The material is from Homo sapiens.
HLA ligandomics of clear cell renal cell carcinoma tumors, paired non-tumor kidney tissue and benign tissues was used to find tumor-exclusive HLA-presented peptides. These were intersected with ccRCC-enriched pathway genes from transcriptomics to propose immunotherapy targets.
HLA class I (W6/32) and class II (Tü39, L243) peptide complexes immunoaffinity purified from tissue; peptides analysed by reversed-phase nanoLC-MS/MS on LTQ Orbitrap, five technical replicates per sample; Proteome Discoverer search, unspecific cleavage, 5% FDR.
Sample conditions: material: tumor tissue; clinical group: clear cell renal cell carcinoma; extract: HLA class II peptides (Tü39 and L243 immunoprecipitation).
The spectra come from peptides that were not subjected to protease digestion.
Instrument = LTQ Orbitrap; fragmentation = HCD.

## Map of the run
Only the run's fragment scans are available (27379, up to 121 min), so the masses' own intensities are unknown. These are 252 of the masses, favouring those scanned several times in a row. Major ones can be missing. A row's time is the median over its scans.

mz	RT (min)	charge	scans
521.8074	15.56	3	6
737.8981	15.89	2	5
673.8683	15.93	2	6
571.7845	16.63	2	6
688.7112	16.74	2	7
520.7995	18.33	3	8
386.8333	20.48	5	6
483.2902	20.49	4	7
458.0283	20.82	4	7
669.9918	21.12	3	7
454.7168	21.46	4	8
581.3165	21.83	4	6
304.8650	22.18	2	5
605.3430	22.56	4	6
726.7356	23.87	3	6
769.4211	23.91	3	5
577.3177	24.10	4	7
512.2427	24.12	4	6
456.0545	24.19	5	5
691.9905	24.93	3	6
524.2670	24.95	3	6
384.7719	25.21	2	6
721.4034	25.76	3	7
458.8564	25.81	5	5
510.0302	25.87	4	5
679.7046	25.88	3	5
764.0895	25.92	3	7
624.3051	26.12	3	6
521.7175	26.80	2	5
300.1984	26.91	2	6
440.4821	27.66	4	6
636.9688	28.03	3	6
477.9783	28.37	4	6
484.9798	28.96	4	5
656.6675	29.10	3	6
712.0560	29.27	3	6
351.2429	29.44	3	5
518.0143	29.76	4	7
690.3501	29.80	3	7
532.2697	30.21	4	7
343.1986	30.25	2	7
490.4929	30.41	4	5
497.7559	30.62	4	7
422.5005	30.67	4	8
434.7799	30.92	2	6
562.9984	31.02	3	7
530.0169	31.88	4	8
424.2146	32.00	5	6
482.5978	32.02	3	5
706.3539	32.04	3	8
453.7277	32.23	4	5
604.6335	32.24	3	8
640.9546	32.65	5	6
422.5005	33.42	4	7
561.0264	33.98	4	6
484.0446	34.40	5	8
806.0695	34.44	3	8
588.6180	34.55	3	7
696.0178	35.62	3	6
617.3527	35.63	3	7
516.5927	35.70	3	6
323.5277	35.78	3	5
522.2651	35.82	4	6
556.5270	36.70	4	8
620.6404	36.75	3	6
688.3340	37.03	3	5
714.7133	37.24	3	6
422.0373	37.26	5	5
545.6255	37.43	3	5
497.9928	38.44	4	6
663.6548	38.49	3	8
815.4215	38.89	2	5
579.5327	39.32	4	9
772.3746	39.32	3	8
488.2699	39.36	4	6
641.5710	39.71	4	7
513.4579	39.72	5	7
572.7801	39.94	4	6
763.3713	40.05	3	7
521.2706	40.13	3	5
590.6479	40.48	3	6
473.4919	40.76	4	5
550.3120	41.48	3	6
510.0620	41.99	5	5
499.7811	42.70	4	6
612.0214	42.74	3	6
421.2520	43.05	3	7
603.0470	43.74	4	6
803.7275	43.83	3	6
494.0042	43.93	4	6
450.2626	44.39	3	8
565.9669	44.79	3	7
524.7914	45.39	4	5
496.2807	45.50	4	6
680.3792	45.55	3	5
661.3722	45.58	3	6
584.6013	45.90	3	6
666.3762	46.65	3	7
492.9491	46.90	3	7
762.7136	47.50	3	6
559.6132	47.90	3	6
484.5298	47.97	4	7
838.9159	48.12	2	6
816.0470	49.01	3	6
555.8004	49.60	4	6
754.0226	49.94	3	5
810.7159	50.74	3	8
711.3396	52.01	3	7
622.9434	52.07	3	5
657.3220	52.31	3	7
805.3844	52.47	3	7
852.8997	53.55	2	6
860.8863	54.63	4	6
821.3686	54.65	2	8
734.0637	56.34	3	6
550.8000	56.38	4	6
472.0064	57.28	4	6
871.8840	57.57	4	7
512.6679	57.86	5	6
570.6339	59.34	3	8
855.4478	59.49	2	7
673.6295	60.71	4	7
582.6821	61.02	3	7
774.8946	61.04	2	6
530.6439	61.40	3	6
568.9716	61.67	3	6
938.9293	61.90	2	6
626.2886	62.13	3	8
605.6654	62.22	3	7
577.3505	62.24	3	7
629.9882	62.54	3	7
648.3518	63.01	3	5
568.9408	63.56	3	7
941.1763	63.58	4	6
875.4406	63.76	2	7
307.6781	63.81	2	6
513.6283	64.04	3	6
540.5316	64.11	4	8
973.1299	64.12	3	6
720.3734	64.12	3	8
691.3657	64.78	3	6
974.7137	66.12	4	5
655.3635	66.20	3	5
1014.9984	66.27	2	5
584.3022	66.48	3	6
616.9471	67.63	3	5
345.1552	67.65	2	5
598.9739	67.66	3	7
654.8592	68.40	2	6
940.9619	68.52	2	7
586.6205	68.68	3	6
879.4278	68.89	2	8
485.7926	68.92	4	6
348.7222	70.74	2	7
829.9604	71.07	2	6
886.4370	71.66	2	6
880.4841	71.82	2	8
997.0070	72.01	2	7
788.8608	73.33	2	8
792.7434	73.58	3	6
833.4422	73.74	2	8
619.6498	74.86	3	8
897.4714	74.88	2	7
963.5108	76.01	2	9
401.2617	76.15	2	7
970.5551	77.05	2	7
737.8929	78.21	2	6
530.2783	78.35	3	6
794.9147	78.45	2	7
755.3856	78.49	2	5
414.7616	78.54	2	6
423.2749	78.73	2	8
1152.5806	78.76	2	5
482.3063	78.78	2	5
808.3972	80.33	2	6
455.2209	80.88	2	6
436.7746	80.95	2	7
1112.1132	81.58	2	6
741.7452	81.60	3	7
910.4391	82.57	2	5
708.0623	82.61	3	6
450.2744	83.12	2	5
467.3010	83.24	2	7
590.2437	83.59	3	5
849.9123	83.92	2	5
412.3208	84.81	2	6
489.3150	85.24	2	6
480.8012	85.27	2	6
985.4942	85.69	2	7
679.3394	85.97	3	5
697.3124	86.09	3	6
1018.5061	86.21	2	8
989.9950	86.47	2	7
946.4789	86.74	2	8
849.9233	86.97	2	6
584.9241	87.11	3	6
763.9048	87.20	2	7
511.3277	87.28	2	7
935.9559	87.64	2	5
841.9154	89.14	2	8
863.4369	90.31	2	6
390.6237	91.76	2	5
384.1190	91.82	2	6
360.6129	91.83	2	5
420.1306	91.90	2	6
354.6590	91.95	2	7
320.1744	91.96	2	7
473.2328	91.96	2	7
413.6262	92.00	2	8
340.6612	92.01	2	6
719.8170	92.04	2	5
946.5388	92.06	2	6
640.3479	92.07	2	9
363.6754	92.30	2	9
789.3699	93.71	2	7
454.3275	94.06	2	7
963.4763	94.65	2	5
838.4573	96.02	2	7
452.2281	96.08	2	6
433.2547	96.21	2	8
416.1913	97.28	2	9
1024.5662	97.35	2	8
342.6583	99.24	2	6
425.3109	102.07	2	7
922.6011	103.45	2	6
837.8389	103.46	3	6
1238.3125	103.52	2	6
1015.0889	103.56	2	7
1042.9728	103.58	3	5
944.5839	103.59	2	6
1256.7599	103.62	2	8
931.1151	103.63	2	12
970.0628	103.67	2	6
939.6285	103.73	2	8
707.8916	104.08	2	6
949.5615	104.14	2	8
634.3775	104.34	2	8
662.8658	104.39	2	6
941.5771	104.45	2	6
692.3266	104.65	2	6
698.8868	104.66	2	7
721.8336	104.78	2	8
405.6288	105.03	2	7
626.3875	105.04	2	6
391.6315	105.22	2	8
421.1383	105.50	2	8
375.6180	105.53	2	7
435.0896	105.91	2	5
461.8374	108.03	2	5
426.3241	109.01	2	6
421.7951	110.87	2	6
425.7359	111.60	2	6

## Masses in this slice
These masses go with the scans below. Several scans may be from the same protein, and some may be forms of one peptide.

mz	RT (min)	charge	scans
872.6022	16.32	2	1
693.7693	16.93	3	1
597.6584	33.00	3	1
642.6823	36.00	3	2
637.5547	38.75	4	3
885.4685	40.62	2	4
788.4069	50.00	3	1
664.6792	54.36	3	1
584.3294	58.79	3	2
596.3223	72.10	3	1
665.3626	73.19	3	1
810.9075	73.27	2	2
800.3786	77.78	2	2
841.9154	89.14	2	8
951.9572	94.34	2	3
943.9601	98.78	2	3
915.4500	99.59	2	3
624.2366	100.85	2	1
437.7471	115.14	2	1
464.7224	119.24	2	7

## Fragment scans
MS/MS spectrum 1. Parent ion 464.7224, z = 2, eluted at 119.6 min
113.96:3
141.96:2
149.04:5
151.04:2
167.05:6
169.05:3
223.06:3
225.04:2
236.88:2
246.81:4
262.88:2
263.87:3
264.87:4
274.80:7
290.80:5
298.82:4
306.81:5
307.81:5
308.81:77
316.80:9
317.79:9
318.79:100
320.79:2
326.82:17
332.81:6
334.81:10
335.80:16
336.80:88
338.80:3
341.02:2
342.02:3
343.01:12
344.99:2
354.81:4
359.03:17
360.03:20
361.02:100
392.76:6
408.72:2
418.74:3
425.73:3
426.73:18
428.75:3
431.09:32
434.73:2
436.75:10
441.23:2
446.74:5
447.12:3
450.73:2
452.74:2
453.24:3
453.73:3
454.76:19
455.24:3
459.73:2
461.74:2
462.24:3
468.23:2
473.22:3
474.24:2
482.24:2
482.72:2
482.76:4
Matched peaks: nothing assigned
Peptide: no confident match

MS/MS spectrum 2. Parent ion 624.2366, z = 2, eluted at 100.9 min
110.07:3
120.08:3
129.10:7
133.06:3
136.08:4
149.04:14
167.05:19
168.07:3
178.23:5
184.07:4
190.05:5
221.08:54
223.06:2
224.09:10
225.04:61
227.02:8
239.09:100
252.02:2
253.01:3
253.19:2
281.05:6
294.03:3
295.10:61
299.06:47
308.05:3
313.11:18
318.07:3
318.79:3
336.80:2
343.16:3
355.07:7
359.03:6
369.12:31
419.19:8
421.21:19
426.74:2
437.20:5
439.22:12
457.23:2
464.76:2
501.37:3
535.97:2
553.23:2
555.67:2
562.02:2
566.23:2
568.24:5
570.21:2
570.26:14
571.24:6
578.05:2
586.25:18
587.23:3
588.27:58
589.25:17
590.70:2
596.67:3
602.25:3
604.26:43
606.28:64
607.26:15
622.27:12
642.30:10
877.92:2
Matched peaks: nothing assigned
Peptide: no confident match

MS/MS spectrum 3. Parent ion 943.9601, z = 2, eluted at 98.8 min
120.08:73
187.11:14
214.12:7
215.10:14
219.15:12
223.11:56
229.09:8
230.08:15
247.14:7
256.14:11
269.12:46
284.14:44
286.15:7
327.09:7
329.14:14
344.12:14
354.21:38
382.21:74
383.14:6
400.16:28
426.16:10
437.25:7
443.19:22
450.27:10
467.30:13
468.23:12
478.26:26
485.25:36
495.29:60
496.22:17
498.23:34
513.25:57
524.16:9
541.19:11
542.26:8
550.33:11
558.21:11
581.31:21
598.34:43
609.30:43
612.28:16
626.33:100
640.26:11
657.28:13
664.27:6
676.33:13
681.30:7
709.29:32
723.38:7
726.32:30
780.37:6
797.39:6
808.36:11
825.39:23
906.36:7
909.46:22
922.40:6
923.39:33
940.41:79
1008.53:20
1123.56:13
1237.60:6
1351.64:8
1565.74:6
Matched peaks: y2 +FG (223.11) | b4 (400.16) | b5 +I (513.25) | b6 +I (626.33) | b7 +P (723.38) | b8 +W (909.46) | b9 +V (1008.53) | b10 +D (1123.56) | b11 +N (1237.60) | b12 +N (1351.64) | b14 +VD (1565.74) | b4-NH3 (383.14) | b5-NH3 (496.22) | b6-NH3 (609.30) | a5 (485.25) | a6 (598.34) | internal PGN (269.12) | internal VDN (329.14) | internal DNN (344.12) | internal PGNI (382.21) | internal VDNN (443.19) | internal PGNII (495.29) | internal PWVD (498.23) | internal PWVDN (612.28) | internal PWVDNN (726.32) | immonium F (120.08)
Peptide: MPGNIIPWVDNNVDVFG, probability 99%

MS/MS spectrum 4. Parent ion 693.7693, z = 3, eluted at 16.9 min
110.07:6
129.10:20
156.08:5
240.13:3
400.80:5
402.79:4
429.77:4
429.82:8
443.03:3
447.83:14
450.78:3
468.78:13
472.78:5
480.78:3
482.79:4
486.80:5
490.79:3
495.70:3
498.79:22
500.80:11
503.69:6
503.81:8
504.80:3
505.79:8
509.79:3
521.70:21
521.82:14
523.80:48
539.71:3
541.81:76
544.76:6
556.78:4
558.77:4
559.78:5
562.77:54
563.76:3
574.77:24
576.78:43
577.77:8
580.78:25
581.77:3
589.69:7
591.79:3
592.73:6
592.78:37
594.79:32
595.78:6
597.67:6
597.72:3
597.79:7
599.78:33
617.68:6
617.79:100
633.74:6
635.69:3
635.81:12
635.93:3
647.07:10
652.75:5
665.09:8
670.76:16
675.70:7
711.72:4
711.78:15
Matched peaks: nothing assigned
Peptide: unassigned

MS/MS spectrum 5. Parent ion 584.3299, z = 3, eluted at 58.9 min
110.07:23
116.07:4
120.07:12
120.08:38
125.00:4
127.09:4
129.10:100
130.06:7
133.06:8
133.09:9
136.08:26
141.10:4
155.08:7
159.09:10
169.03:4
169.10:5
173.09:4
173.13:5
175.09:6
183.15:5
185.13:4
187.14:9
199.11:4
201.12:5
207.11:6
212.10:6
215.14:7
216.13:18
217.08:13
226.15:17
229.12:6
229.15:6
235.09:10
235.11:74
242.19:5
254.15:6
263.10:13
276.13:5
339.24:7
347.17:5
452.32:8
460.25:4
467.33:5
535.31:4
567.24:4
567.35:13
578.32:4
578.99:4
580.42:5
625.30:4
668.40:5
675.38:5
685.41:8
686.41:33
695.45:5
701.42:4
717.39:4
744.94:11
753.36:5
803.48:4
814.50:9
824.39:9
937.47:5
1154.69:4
Matched peaks: y1 +T (120.07) | y2 +D (235.09) | y6 (686.41) | y7 +K (814.50) | y12^2+ (701.42) | y13^2+ +S (744.94) | b2 +DF (263.10) | b5 +SKF (625.30) | b6 +Q (753.36) | b7 +A (824.39) | b8 +L (937.47) | y2-H2O (217.08) | y6-H2O (668.40) | a2 (235.11) | precursor-H2O^3+ (578.32) | internal LKP (339.24) | internal FQA (347.17) | internal PKLL (452.32) | internal FQAL (460.25) | internal LKPK (467.33) | internal PKLLD (567.35) | immonium F (120.08)
Peptide: DFSKFQALKPKLLDT, probability 99%

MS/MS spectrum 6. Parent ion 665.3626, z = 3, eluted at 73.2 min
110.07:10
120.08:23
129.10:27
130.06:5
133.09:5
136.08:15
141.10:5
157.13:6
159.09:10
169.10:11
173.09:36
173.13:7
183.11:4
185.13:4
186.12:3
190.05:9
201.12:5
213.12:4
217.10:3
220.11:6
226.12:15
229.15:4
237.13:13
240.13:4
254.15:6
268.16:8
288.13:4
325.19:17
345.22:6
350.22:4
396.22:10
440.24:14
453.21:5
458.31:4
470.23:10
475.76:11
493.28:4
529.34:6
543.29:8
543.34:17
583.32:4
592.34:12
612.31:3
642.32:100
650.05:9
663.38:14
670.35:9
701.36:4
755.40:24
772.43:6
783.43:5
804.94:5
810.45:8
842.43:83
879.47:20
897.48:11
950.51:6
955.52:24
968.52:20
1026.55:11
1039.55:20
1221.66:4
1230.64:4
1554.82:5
Matched peaks: y2 +PG (173.09) | y6 (642.32) | y7 +L (755.40) | y8 +S (842.43) | y9 +L (955.52) | y10 +A (1026.55) | b2 +AP (169.10) | b3 +V (268.16) | b5 +PQ (493.28) | b6 +V (592.34) | b7 +A (663.38) | b8 +F (810.45) | b9 +S (897.48) | b10 +A (968.52) | b11 +A (1039.55) | b9-H2O (879.47) | b10-H2O (950.51) | b13-H2O (1221.66) | a2 (141.10) | internal AL-CO (157.13) | internal LS-CO (173.13) | internal LS-H2O (183.11) | internal AL (185.13) | internal LS (201.12) | internal PQ (226.12) | internal VPQ (325.19) | internal PQVA (396.22) | internal PRSE (470.23) | internal PQVAF (543.29) | immonium F (120.08)
Peptide: APVPQVAFSAALSLPRSEPG, probability 99%

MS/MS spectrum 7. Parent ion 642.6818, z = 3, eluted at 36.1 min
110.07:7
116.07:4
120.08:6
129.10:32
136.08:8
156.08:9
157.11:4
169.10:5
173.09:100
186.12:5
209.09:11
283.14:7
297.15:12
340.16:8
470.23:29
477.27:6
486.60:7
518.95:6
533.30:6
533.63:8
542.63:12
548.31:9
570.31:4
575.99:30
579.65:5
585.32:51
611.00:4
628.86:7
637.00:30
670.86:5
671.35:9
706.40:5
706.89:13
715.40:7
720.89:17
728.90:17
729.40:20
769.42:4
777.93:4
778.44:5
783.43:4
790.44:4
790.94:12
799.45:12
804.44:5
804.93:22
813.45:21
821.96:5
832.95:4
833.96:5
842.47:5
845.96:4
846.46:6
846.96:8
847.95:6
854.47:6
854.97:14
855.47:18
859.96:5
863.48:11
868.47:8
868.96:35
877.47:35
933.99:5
Matched peaks: y2 +PG (173.09) | y13^2+ (728.90) | b4 (470.23) | b12^2+ (729.40) | b13^2+ +P (777.93) | b14^2+ +A (813.45) | b15^2+ +Q (877.47) | y3-H2O (283.14) | b11-H2O^2+ (670.86) | b11-NH3^2+ (671.35) | b12-NH3^2+ (720.89) | b14-H2O^2+ (804.44) | b14-NH3^2+ (804.93) | b15-H2O^2+ (868.47) | b15-NH3^2+ (868.96) | precursor-NH3^3+ (637.00) | internal PA (169.10) | internal PAQ (297.15) | immonium F (120.08) | b13^2+ iso1 (778.44)
Peptide: RTPDTIRRFQSVPAQPG, probability 90%

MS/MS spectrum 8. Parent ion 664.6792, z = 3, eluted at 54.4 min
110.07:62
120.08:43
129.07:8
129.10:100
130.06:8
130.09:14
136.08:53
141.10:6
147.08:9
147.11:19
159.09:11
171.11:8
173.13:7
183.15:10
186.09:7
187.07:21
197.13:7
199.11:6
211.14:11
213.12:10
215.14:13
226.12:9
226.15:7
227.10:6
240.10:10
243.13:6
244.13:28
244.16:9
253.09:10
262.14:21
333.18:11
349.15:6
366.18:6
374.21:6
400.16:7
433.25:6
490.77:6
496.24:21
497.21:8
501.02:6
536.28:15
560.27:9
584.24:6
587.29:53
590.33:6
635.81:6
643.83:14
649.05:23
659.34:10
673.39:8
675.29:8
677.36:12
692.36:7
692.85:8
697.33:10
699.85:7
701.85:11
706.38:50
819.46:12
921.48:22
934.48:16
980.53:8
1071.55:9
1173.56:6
Matched peaks: y1 +K (147.11) | y2 +D (262.14) | y3 +A (333.18) | y4 +Y (496.24) | y6 +PI (706.38) | y7 +I (819.46) | y8 +D (934.48) | y9 +H (1071.55) | y9^2+ (536.28) | y12^2+ +SPF (701.85) | b5 (590.33) | b6 +S (677.36) | b8 +PF (921.48) | b10 +HD (1173.56) | b10^2+ (587.29) | b11^2+ +I (643.83) | b12^2+ +P (692.36) | y1-H2O (129.10) | y1-NH3 (130.09) | y2-H2O (244.13) | b6-H2O (659.34) | internal IP-CO (183.15) | internal GQ (186.09) | internal AD (187.07) | internal IP (211.14) | internal HD (253.09) | internal GQY (349.15) | internal HDI (366.18) | internal PIY (374.21) | internal FHD (400.16) | internal PIYAD (560.27) | immonium H (110.07) | immonium F (120.08) | immonium Y (136.08)
Peptide: KGQYISPFHDIPIYADK, probability 99%

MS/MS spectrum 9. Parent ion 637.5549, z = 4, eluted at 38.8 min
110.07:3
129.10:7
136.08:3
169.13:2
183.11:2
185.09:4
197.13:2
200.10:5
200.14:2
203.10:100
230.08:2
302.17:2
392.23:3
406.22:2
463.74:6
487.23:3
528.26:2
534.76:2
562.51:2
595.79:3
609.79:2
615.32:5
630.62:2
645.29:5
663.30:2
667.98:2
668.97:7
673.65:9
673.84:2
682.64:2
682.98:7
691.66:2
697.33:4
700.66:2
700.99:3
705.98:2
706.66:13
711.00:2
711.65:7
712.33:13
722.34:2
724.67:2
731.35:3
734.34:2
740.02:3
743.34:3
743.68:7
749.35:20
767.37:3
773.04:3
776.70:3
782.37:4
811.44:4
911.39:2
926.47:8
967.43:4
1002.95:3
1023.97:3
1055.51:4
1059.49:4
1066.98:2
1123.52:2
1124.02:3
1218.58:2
Matched peaks: y9 (926.47) | b10 (1218.58) | b10^2+ (609.79) | b11^2+ +Q (673.84) | a2 (185.09) | immonium Y (136.08)
Peptide: PDMKRCYRAPQSTSTTTLASTMT, probability 60%

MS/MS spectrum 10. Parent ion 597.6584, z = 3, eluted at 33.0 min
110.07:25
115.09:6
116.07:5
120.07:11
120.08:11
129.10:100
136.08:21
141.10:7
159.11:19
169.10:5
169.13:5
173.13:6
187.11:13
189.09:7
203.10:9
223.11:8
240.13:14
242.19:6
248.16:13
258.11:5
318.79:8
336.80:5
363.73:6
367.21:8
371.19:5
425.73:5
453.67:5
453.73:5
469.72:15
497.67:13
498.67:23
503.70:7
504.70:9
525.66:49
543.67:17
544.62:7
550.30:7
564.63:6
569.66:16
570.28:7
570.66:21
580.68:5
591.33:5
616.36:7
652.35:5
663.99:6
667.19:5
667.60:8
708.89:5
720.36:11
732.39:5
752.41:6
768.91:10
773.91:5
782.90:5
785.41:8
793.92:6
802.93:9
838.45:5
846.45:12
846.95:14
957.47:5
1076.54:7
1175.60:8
Matched peaks: y1 +T (120.07) | y2 +K (248.16) | y5 +TLE (591.33) | y7 +GH (785.41) | y9 +YQ (1076.54) | y10 +V (1175.60) | y11^2+ +K (652.35) | y12^2+ +L (708.89) | y13^2+ +S (752.41) | y14^2+ +T (802.93) | y15^2+ +S (846.45) | y15^3+ (564.63) | b2 +VS (187.11) | b6 (616.36) | y2-NH3^2+ (116.07) | y14-H2O^2+ (793.92) | b2-H2O (169.10) | a2 (159.11) | immonium H (110.07) | immonium Y (136.08) | y15^2+ iso1 (846.95)
Peptide: VSTSLKVYQGHTLEKT, probability 99%

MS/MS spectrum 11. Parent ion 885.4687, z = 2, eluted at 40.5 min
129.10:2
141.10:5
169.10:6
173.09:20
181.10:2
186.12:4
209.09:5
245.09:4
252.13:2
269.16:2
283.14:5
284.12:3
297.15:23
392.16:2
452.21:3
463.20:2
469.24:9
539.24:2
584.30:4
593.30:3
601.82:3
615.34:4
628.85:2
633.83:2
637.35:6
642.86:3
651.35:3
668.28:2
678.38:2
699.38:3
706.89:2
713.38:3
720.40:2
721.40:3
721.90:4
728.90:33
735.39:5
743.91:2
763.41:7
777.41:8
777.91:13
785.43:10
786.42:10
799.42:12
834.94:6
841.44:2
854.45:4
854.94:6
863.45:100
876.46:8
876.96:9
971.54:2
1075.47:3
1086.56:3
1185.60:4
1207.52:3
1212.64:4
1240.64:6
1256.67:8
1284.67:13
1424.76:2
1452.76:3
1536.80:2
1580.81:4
Relative to scan 7, the neutral mass is about 156.10 Da lighter. The peaks in common include that scan's y2 and y13^2+. Moved by the same mass, divided by the ion's charge: scan 7's b12^2+ to 651.35 (b11^2+ here), b14^2+ to 735.39 (b13^2+ here), b15^2+ to 799.42 (b14^2+ here).
Matched peaks: y2 +PG (173.09) | y5 +PAQ (469.24) | y10 (1086.56) | y12^2+ +IR (678.38) | y13^2+ +T (728.90) | y14^2+ +D (786.42) | y15^2+ +P (834.94) | b10^2+ (601.82) | b11^2+ +V (651.35) | b13^2+ +PA (735.39) | b14^2+ +Q (799.42) | y3-H2O (283.14) | y3-NH3 (284.12) | y5-NH3 (452.21) | y13-NH3^2+ (720.40) | y14-H2O^2+ (777.41) | y14-NH3^2+ (777.91) | b2-H2O (181.10) | b10-NH3 (1185.60) | b10-NH3^2+ (593.30) | b11-NH3 (1284.67) | b13-NH3 (1452.76) | b14-NH3 (1580.81) | precursor-H2O^2+ (876.46) | precursor-NH3^2+ (876.96) | internal PAQ (297.15)
Peptide: TPDTIRRFQSVPAQPG, probability 99%
Further peaks fit a co-eluting peptide: APM[+15.9949]FVMGVNHEKYDN [z=2] - b2 (169.10) | b4 (463.20) | y4 (539.24) | y5 (668.28) | y9 (1075.47)

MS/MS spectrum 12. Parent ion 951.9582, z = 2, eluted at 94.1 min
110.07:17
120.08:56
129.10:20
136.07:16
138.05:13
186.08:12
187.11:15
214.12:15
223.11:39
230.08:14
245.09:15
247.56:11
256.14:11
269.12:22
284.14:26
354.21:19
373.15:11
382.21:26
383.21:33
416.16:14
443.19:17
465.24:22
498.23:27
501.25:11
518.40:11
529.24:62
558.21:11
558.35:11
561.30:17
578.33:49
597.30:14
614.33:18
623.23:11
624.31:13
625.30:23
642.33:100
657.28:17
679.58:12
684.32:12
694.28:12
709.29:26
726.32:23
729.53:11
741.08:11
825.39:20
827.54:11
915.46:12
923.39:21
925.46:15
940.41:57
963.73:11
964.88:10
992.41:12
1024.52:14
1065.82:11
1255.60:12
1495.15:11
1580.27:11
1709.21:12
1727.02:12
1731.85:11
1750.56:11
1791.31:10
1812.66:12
Compared with scan 3, this peptide measures about 16.00 Da heavier. The peaks in common include scan 3's y2. Moved by the same mass: that scan's b4 to 416.16, b5 to 529.24, b6 to 642.33, b8 to 925.46, b9 to 1024.52.
Matched peaks: y2 +FG (223.11) | b2 +M[+15.9949]P (245.09) | b4 +GN (416.16) | b5 +I (529.24) | b6 +I (642.33) | b8 +PW (925.46) | b9 +V (1024.52) | b5-CH4SO (465.24) | b6-CH4SO (578.33) | b6-H2O (624.31) | b6-NH3 (625.30) | a5 (501.25) | a6 (614.33) | internal PGN (269.12) | internal PGNI (382.21) | internal PWV (383.21) | internal VDNN (443.19) | internal PWVD (498.23) | internal PWVDNN (726.32) | immonium F (120.08)
Peptide: M[+15.9949]PGNIIPWVDNNVDVFG, probability 90%

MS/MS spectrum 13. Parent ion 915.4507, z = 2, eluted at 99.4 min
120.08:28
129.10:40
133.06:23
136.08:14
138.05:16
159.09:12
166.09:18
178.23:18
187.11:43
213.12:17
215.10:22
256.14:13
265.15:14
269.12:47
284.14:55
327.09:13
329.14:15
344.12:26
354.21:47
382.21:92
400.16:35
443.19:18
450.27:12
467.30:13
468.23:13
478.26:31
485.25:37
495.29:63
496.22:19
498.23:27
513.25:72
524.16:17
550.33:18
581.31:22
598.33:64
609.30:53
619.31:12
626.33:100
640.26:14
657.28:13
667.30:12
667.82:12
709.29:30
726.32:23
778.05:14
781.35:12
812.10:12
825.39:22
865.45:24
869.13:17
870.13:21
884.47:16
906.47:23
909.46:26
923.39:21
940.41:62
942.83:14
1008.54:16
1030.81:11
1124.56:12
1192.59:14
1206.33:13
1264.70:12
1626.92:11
Relative to scan 3, the neutral mass is about 57.02 Da lighter. Recurring here: that scan's b4, b5, b6, b8 and b9. Moved by the same mass: that scan's y2 to 166.09 (y1 here).
Matched peaks: y1 +F (166.09) | y2 +V (265.15) | b4 (400.16) | b5 +I (513.25) | b6 +I (626.33) | b8 +PW (909.46) | b9 +V (1008.54) | b5-NH3 (496.22) | b6-NH3 (609.30) | a5 (485.25) | a6 (598.33) | internal PGN (269.12) | internal VDN (329.14) | internal DNN (344.12) | internal PGNI (382.21) | internal VDNN (443.19) | internal PGNII (495.29) | internal PWVD (498.23) | internal PWVDNN (726.32) | immonium F (120.08) | immonium W (159.09)
Peptide: MPGNIIPWVDNNVDVF, probability 90%

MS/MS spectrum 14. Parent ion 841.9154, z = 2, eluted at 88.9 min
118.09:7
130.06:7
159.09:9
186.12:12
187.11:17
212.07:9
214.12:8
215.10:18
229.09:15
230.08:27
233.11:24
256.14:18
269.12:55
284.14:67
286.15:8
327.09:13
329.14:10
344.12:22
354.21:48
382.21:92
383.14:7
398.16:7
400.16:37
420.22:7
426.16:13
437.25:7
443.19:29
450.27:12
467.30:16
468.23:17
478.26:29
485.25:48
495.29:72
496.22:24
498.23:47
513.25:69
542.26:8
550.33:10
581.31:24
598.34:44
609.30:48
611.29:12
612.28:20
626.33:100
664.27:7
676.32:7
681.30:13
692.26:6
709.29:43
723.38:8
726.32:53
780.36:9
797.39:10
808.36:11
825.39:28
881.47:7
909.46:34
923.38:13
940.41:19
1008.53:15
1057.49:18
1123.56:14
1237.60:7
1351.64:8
Against scan 13, the neutral mass is about 147.07 Da lighter. The peaks in common include that scan's b4, b5, b6, b8 and b9. Shifted by that mass: that scan's y2 to 118.09 (y1 here).
Matched peaks: y1 +V (118.09) | y2 +D (233.11) | y9 (1057.49) | b4 (400.16) | b5 +I (513.25) | b6 +I (626.33) | b7 +P (723.38) | b8 +W (909.46) | b9 +V (1008.53) | b10 +D (1123.56) | b11 +N (1237.60) | b12 +N (1351.64) | y2-H2O (215.10) | y5-H2O (542.26) | b4-NH3 (383.14) | b5-NH3 (496.22) | b6-NH3 (609.30) | a5 (485.25) | a6 (598.34) | a8 (881.47) | internal PGN (269.12) | internal VDN (329.14) | internal DNN (344.12) | internal PGNI (382.21) | internal VDNN (443.19) | internal PGNII (495.29) | internal PWVD (498.23) | internal PWVDN (612.28) | internal PWVDNN (726.32) | immonium W (159.09)
Peptide: MPGNIIPWVDNNVDV, probability 99%

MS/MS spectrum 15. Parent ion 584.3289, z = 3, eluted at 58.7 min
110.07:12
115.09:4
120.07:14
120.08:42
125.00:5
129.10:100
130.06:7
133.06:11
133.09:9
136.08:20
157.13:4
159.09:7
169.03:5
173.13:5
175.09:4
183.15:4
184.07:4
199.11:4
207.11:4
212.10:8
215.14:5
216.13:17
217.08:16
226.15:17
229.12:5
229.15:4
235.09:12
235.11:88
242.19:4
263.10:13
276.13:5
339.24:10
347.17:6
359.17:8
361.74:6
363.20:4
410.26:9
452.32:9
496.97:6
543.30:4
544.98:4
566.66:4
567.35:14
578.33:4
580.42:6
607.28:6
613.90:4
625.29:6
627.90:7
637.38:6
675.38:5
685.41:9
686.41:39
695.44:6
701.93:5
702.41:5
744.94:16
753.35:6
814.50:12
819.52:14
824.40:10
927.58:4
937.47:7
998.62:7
Same precursor as scan 5 and at about the same time. Recurring here: scan 5's b6, b7, b8, y1, y2, y6, y7 and y13^2+.
Matched peaks: y1 +T (120.07) | y2 +D (235.09) | y6 (686.41) | y7 +K (814.50) | y8 +L (927.58) | y9 +A (998.62) | y11^2+ +FQ (637.38) | y13^2+ +SK (744.94) | y13^3+ (496.97) | b2 +DF (263.10) | b5 +SKF (625.29) | b6 +Q (753.35) | b7 +A (824.40) | b8 +L (937.47) | b12^2+ (702.41) | y2-H2O (217.08) | b5-H2O (607.28) | a2 (235.11) | precursor-H2O^3+ (578.33) | internal SK (216.13) | internal KP (226.15) | internal LD (229.12) | internal LK (242.19) | internal FQ (276.13) | internal LKP (339.24) | internal FQA (347.17) | internal FSK (363.20) | internal PKLL (452.32) | internal PKLLD (567.35) | immonium F (120.08)
Peptide: DFSKFQALKPKLLDT, probability 99%

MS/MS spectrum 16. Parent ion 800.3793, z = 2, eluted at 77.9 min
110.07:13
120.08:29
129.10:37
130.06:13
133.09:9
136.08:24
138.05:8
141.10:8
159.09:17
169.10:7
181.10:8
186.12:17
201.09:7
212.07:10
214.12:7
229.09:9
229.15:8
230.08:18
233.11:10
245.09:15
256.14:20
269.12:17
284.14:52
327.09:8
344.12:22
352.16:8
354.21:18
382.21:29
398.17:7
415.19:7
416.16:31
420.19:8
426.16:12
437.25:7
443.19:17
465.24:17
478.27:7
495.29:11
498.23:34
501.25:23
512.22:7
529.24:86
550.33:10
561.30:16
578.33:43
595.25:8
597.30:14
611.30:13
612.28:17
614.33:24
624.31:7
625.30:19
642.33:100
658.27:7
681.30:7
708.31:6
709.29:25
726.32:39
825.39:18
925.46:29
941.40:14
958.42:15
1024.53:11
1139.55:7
Against scan 12, this peptide measures about 303.16 Da lighter. The peaks in common include that scan's b2, b4, b5, b6, b8 and b9.
Matched peaks: y2 +VD (233.11) | y8 (958.42) | b2 +M[+15.9949]P (245.09) | b4 +GN (416.16) | b5 +I (529.24) | b6 +I (642.33) | b8 +PW (925.46) | b9 +V (1024.53) | b10 +D (1139.55) | y4-H2O (443.19) | y6-NH3 (658.27) | y8-NH3 (941.40) | b2-CH4SO (181.10) | b4-CH4SO (352.16) | b5-CH4SO (465.24) | b5-NH3 (512.22) | b6-CH4SO (578.33) | b6-H2O (624.31) | b6-NH3 (625.30) | a5 (501.25) | a6 (614.33) | internal PGN (269.12) | internal DNN (344.12) | internal PGNI (382.21) | internal PGNII (495.29) | internal PWVD (498.23) | internal PWVDN (612.28) | internal PWVDNN (726.32) | immonium W (159.09)
Peptide: M[+15.9949]PGNIIPWVDNNVD, probability 95%

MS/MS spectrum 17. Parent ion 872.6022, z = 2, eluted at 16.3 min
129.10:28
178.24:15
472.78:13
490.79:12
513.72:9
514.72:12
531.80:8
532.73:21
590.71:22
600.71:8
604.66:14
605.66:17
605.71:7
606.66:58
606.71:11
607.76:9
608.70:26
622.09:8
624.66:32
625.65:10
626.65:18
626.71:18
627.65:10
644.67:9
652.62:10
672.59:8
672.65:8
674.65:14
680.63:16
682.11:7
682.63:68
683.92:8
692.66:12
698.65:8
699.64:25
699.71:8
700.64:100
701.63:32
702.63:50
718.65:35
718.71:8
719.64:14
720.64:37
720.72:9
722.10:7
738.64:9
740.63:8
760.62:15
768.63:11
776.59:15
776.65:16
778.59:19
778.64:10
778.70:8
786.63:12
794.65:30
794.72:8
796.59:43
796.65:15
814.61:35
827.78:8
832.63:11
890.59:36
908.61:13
Matched peaks: nothing assigned
Peptide: no peptide assigned

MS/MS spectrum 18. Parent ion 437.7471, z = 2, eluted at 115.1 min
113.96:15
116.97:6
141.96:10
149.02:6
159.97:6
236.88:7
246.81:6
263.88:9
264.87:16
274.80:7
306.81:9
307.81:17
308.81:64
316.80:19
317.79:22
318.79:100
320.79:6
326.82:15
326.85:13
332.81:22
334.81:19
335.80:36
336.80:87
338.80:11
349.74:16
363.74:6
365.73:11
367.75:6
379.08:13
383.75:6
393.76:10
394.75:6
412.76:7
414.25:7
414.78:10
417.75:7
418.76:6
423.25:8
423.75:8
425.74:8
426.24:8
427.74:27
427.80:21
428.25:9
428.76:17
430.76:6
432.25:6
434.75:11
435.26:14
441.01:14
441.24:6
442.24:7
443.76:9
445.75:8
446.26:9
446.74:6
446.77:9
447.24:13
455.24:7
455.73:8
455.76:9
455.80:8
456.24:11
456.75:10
Matched peaks: nothing assigned
Peptide: no reliable match

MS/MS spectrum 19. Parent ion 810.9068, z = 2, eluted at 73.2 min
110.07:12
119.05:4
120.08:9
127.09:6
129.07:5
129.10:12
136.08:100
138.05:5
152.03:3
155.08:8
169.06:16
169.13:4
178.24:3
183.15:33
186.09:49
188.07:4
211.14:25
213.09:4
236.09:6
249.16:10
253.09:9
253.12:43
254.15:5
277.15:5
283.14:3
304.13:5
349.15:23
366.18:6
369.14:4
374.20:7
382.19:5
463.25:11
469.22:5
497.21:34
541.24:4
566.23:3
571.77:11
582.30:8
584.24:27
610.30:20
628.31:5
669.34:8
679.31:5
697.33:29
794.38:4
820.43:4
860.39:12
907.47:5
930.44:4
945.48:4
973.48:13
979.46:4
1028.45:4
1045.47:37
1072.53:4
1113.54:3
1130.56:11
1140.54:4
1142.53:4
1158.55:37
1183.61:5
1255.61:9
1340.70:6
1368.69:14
Matched peaks: y2 +YA (253.12) | y4 +PI (463.25) | b2 +GQ (186.09) | b3 +Y (349.15) | b8 (930.44) | b9 +D (1045.47) | b10 +I (1158.55) | b11 +P (1255.61) | b11^2+ (628.31) | b12 +I (1368.69) | b2-NH3 (169.06) | b9-NH3 (1028.45) | b10-H2O (1140.54) | a10 (1130.56) | a12 (1340.70) | internal IP-CO (183.15) | internal IP (211.14) | internal YI-CO (249.16) | internal HD (253.09) | internal YI (277.15) | internal HDI (366.18) | internal PIY (374.20) | internal PFH (382.19) | internal SPFH (469.22) | internal PFHD (497.21) | internal PFHDI (610.30) | immonium H (110.07) | immonium F (120.08) | immonium Y (136.08)
Peptide: GQYISPFHDIPIYA, probability 98%

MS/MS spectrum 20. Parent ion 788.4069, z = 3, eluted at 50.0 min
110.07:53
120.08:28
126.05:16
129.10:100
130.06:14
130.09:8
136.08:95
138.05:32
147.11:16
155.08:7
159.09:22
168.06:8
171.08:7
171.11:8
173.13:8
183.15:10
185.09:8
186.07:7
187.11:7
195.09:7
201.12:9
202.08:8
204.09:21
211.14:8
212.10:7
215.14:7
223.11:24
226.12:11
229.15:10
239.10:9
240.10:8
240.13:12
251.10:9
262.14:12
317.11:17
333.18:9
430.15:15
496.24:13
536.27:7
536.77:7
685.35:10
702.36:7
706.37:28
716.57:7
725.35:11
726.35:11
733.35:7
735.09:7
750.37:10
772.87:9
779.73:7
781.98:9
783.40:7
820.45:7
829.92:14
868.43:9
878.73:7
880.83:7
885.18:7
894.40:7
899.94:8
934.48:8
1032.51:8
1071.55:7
Against scan 8, this peptide measures about 371.18 Da heavier. Recurring here: scan 8's y1, y2, y3, y4, y6, y8 and y9^2+. Shifted by that mass, divided by the ion's charge: that scan's b10^2+ to 772.87 (b13^2+ here).
Matched peaks: y1 +K (147.11) | y2 +D (262.14) | y3 +A (333.18) | y4 +Y (496.24) | y6 +PI (706.37) | y8 +DI (934.48) | y9^2+ +H (536.27) | b13^2+ (772.87) | y1-H2O (129.10) | y1-NH3 (130.09) | b2-NH3 (226.12) | immonium H (110.07) | immonium F (120.08) | immonium Y (136.08) | y9^2+ iso1 (536.77)
Peptide: KNEKGQYISPFHDIPIYADK, probability 90%

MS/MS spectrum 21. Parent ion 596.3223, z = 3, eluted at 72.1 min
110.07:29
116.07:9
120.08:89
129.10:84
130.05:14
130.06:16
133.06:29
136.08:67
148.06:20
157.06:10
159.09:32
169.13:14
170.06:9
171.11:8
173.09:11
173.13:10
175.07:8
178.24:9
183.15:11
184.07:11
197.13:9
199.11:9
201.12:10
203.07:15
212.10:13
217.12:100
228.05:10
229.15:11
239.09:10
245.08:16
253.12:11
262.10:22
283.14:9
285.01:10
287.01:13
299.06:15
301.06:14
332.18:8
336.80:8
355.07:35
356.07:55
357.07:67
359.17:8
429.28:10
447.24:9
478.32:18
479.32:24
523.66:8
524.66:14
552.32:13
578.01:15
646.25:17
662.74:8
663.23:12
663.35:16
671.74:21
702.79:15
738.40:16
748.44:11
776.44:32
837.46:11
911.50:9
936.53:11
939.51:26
Matched peaks: y1 +E (148.06) | y2 +N (262.10) | b4 (552.32) | b5 +W (738.40) | b6 +V (837.46) | b7 +V (936.53) | y1-H2O (130.05) | y2-NH3 (245.08) | internal FLW (447.24) | immonium F (120.08) | immonium Y (136.08) | immonium W (159.09)
Peptide: KYFLWVVKFNSLNE, probability 90%

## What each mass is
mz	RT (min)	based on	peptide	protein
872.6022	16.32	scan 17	not assigned	-
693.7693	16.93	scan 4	not assigned	-
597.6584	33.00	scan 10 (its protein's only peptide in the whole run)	VSTSLKVYQGHTLEKT	MGAT4A (rests on one peptide)
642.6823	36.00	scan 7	RTPDTIRRFQSVPAQPG	CLTC
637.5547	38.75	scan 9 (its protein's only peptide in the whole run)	PDMKRCYRAPQSTSTTTLASTMT (uncertain)	LRP8, if the peptide is right (rests on one peptide)
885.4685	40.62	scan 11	TPDTIRRFQSVPAQPG	CLTC
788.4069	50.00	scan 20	KNEKGQYISPFHDIPIYADK	PPA1
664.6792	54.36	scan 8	KGQYISPFHDIPIYADK	PPA1
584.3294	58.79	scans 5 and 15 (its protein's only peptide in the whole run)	DFSKFQALKPKLLDT	EHD1 (rests on one peptide)
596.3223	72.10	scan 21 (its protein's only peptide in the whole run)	KYFLWVVKFNSLNE	GRB2 (rests on one peptide)
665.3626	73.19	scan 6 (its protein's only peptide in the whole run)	APVPQVAFSAALSLPRSEPG	EMILIN1 (rests on one peptide)
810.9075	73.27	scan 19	GQYISPFHDIPIYA	PPA1
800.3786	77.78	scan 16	M[+15.9949]PGNIIPWVDNNVD	NPTX2
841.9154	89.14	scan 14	MPGNIIPWVDNNVDV	NPTX2
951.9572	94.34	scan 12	M[+15.9949]PGNIIPWVDNNVDVFG	NPTX2
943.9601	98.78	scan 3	MPGNIIPWVDNNVDVFG	NPTX2
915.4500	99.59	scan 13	MPGNIIPWVDNNVDVF	NPTX2
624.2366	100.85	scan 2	not assigned	-
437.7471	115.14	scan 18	not assigned	-
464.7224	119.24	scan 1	not assigned	-

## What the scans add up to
- Scans 3, 12, 13, 14 and 16: 4 peptides of Neuronal pentraxin-2 (NPTX2, P47972). These scans cover residues 398-414 of its 431 residues.
- Scans 7 and 11: 2 peptides of Clathrin heavy chain 1 (CLTC, Q00610). These scans cover residues 393-409 of its 1675 residues.
- Scans 8, 19 and 20: 3 peptides of Inorganic pyrophosphatase (PPA1, Q15181). These scans cover residues 22-41 of its 289 residues.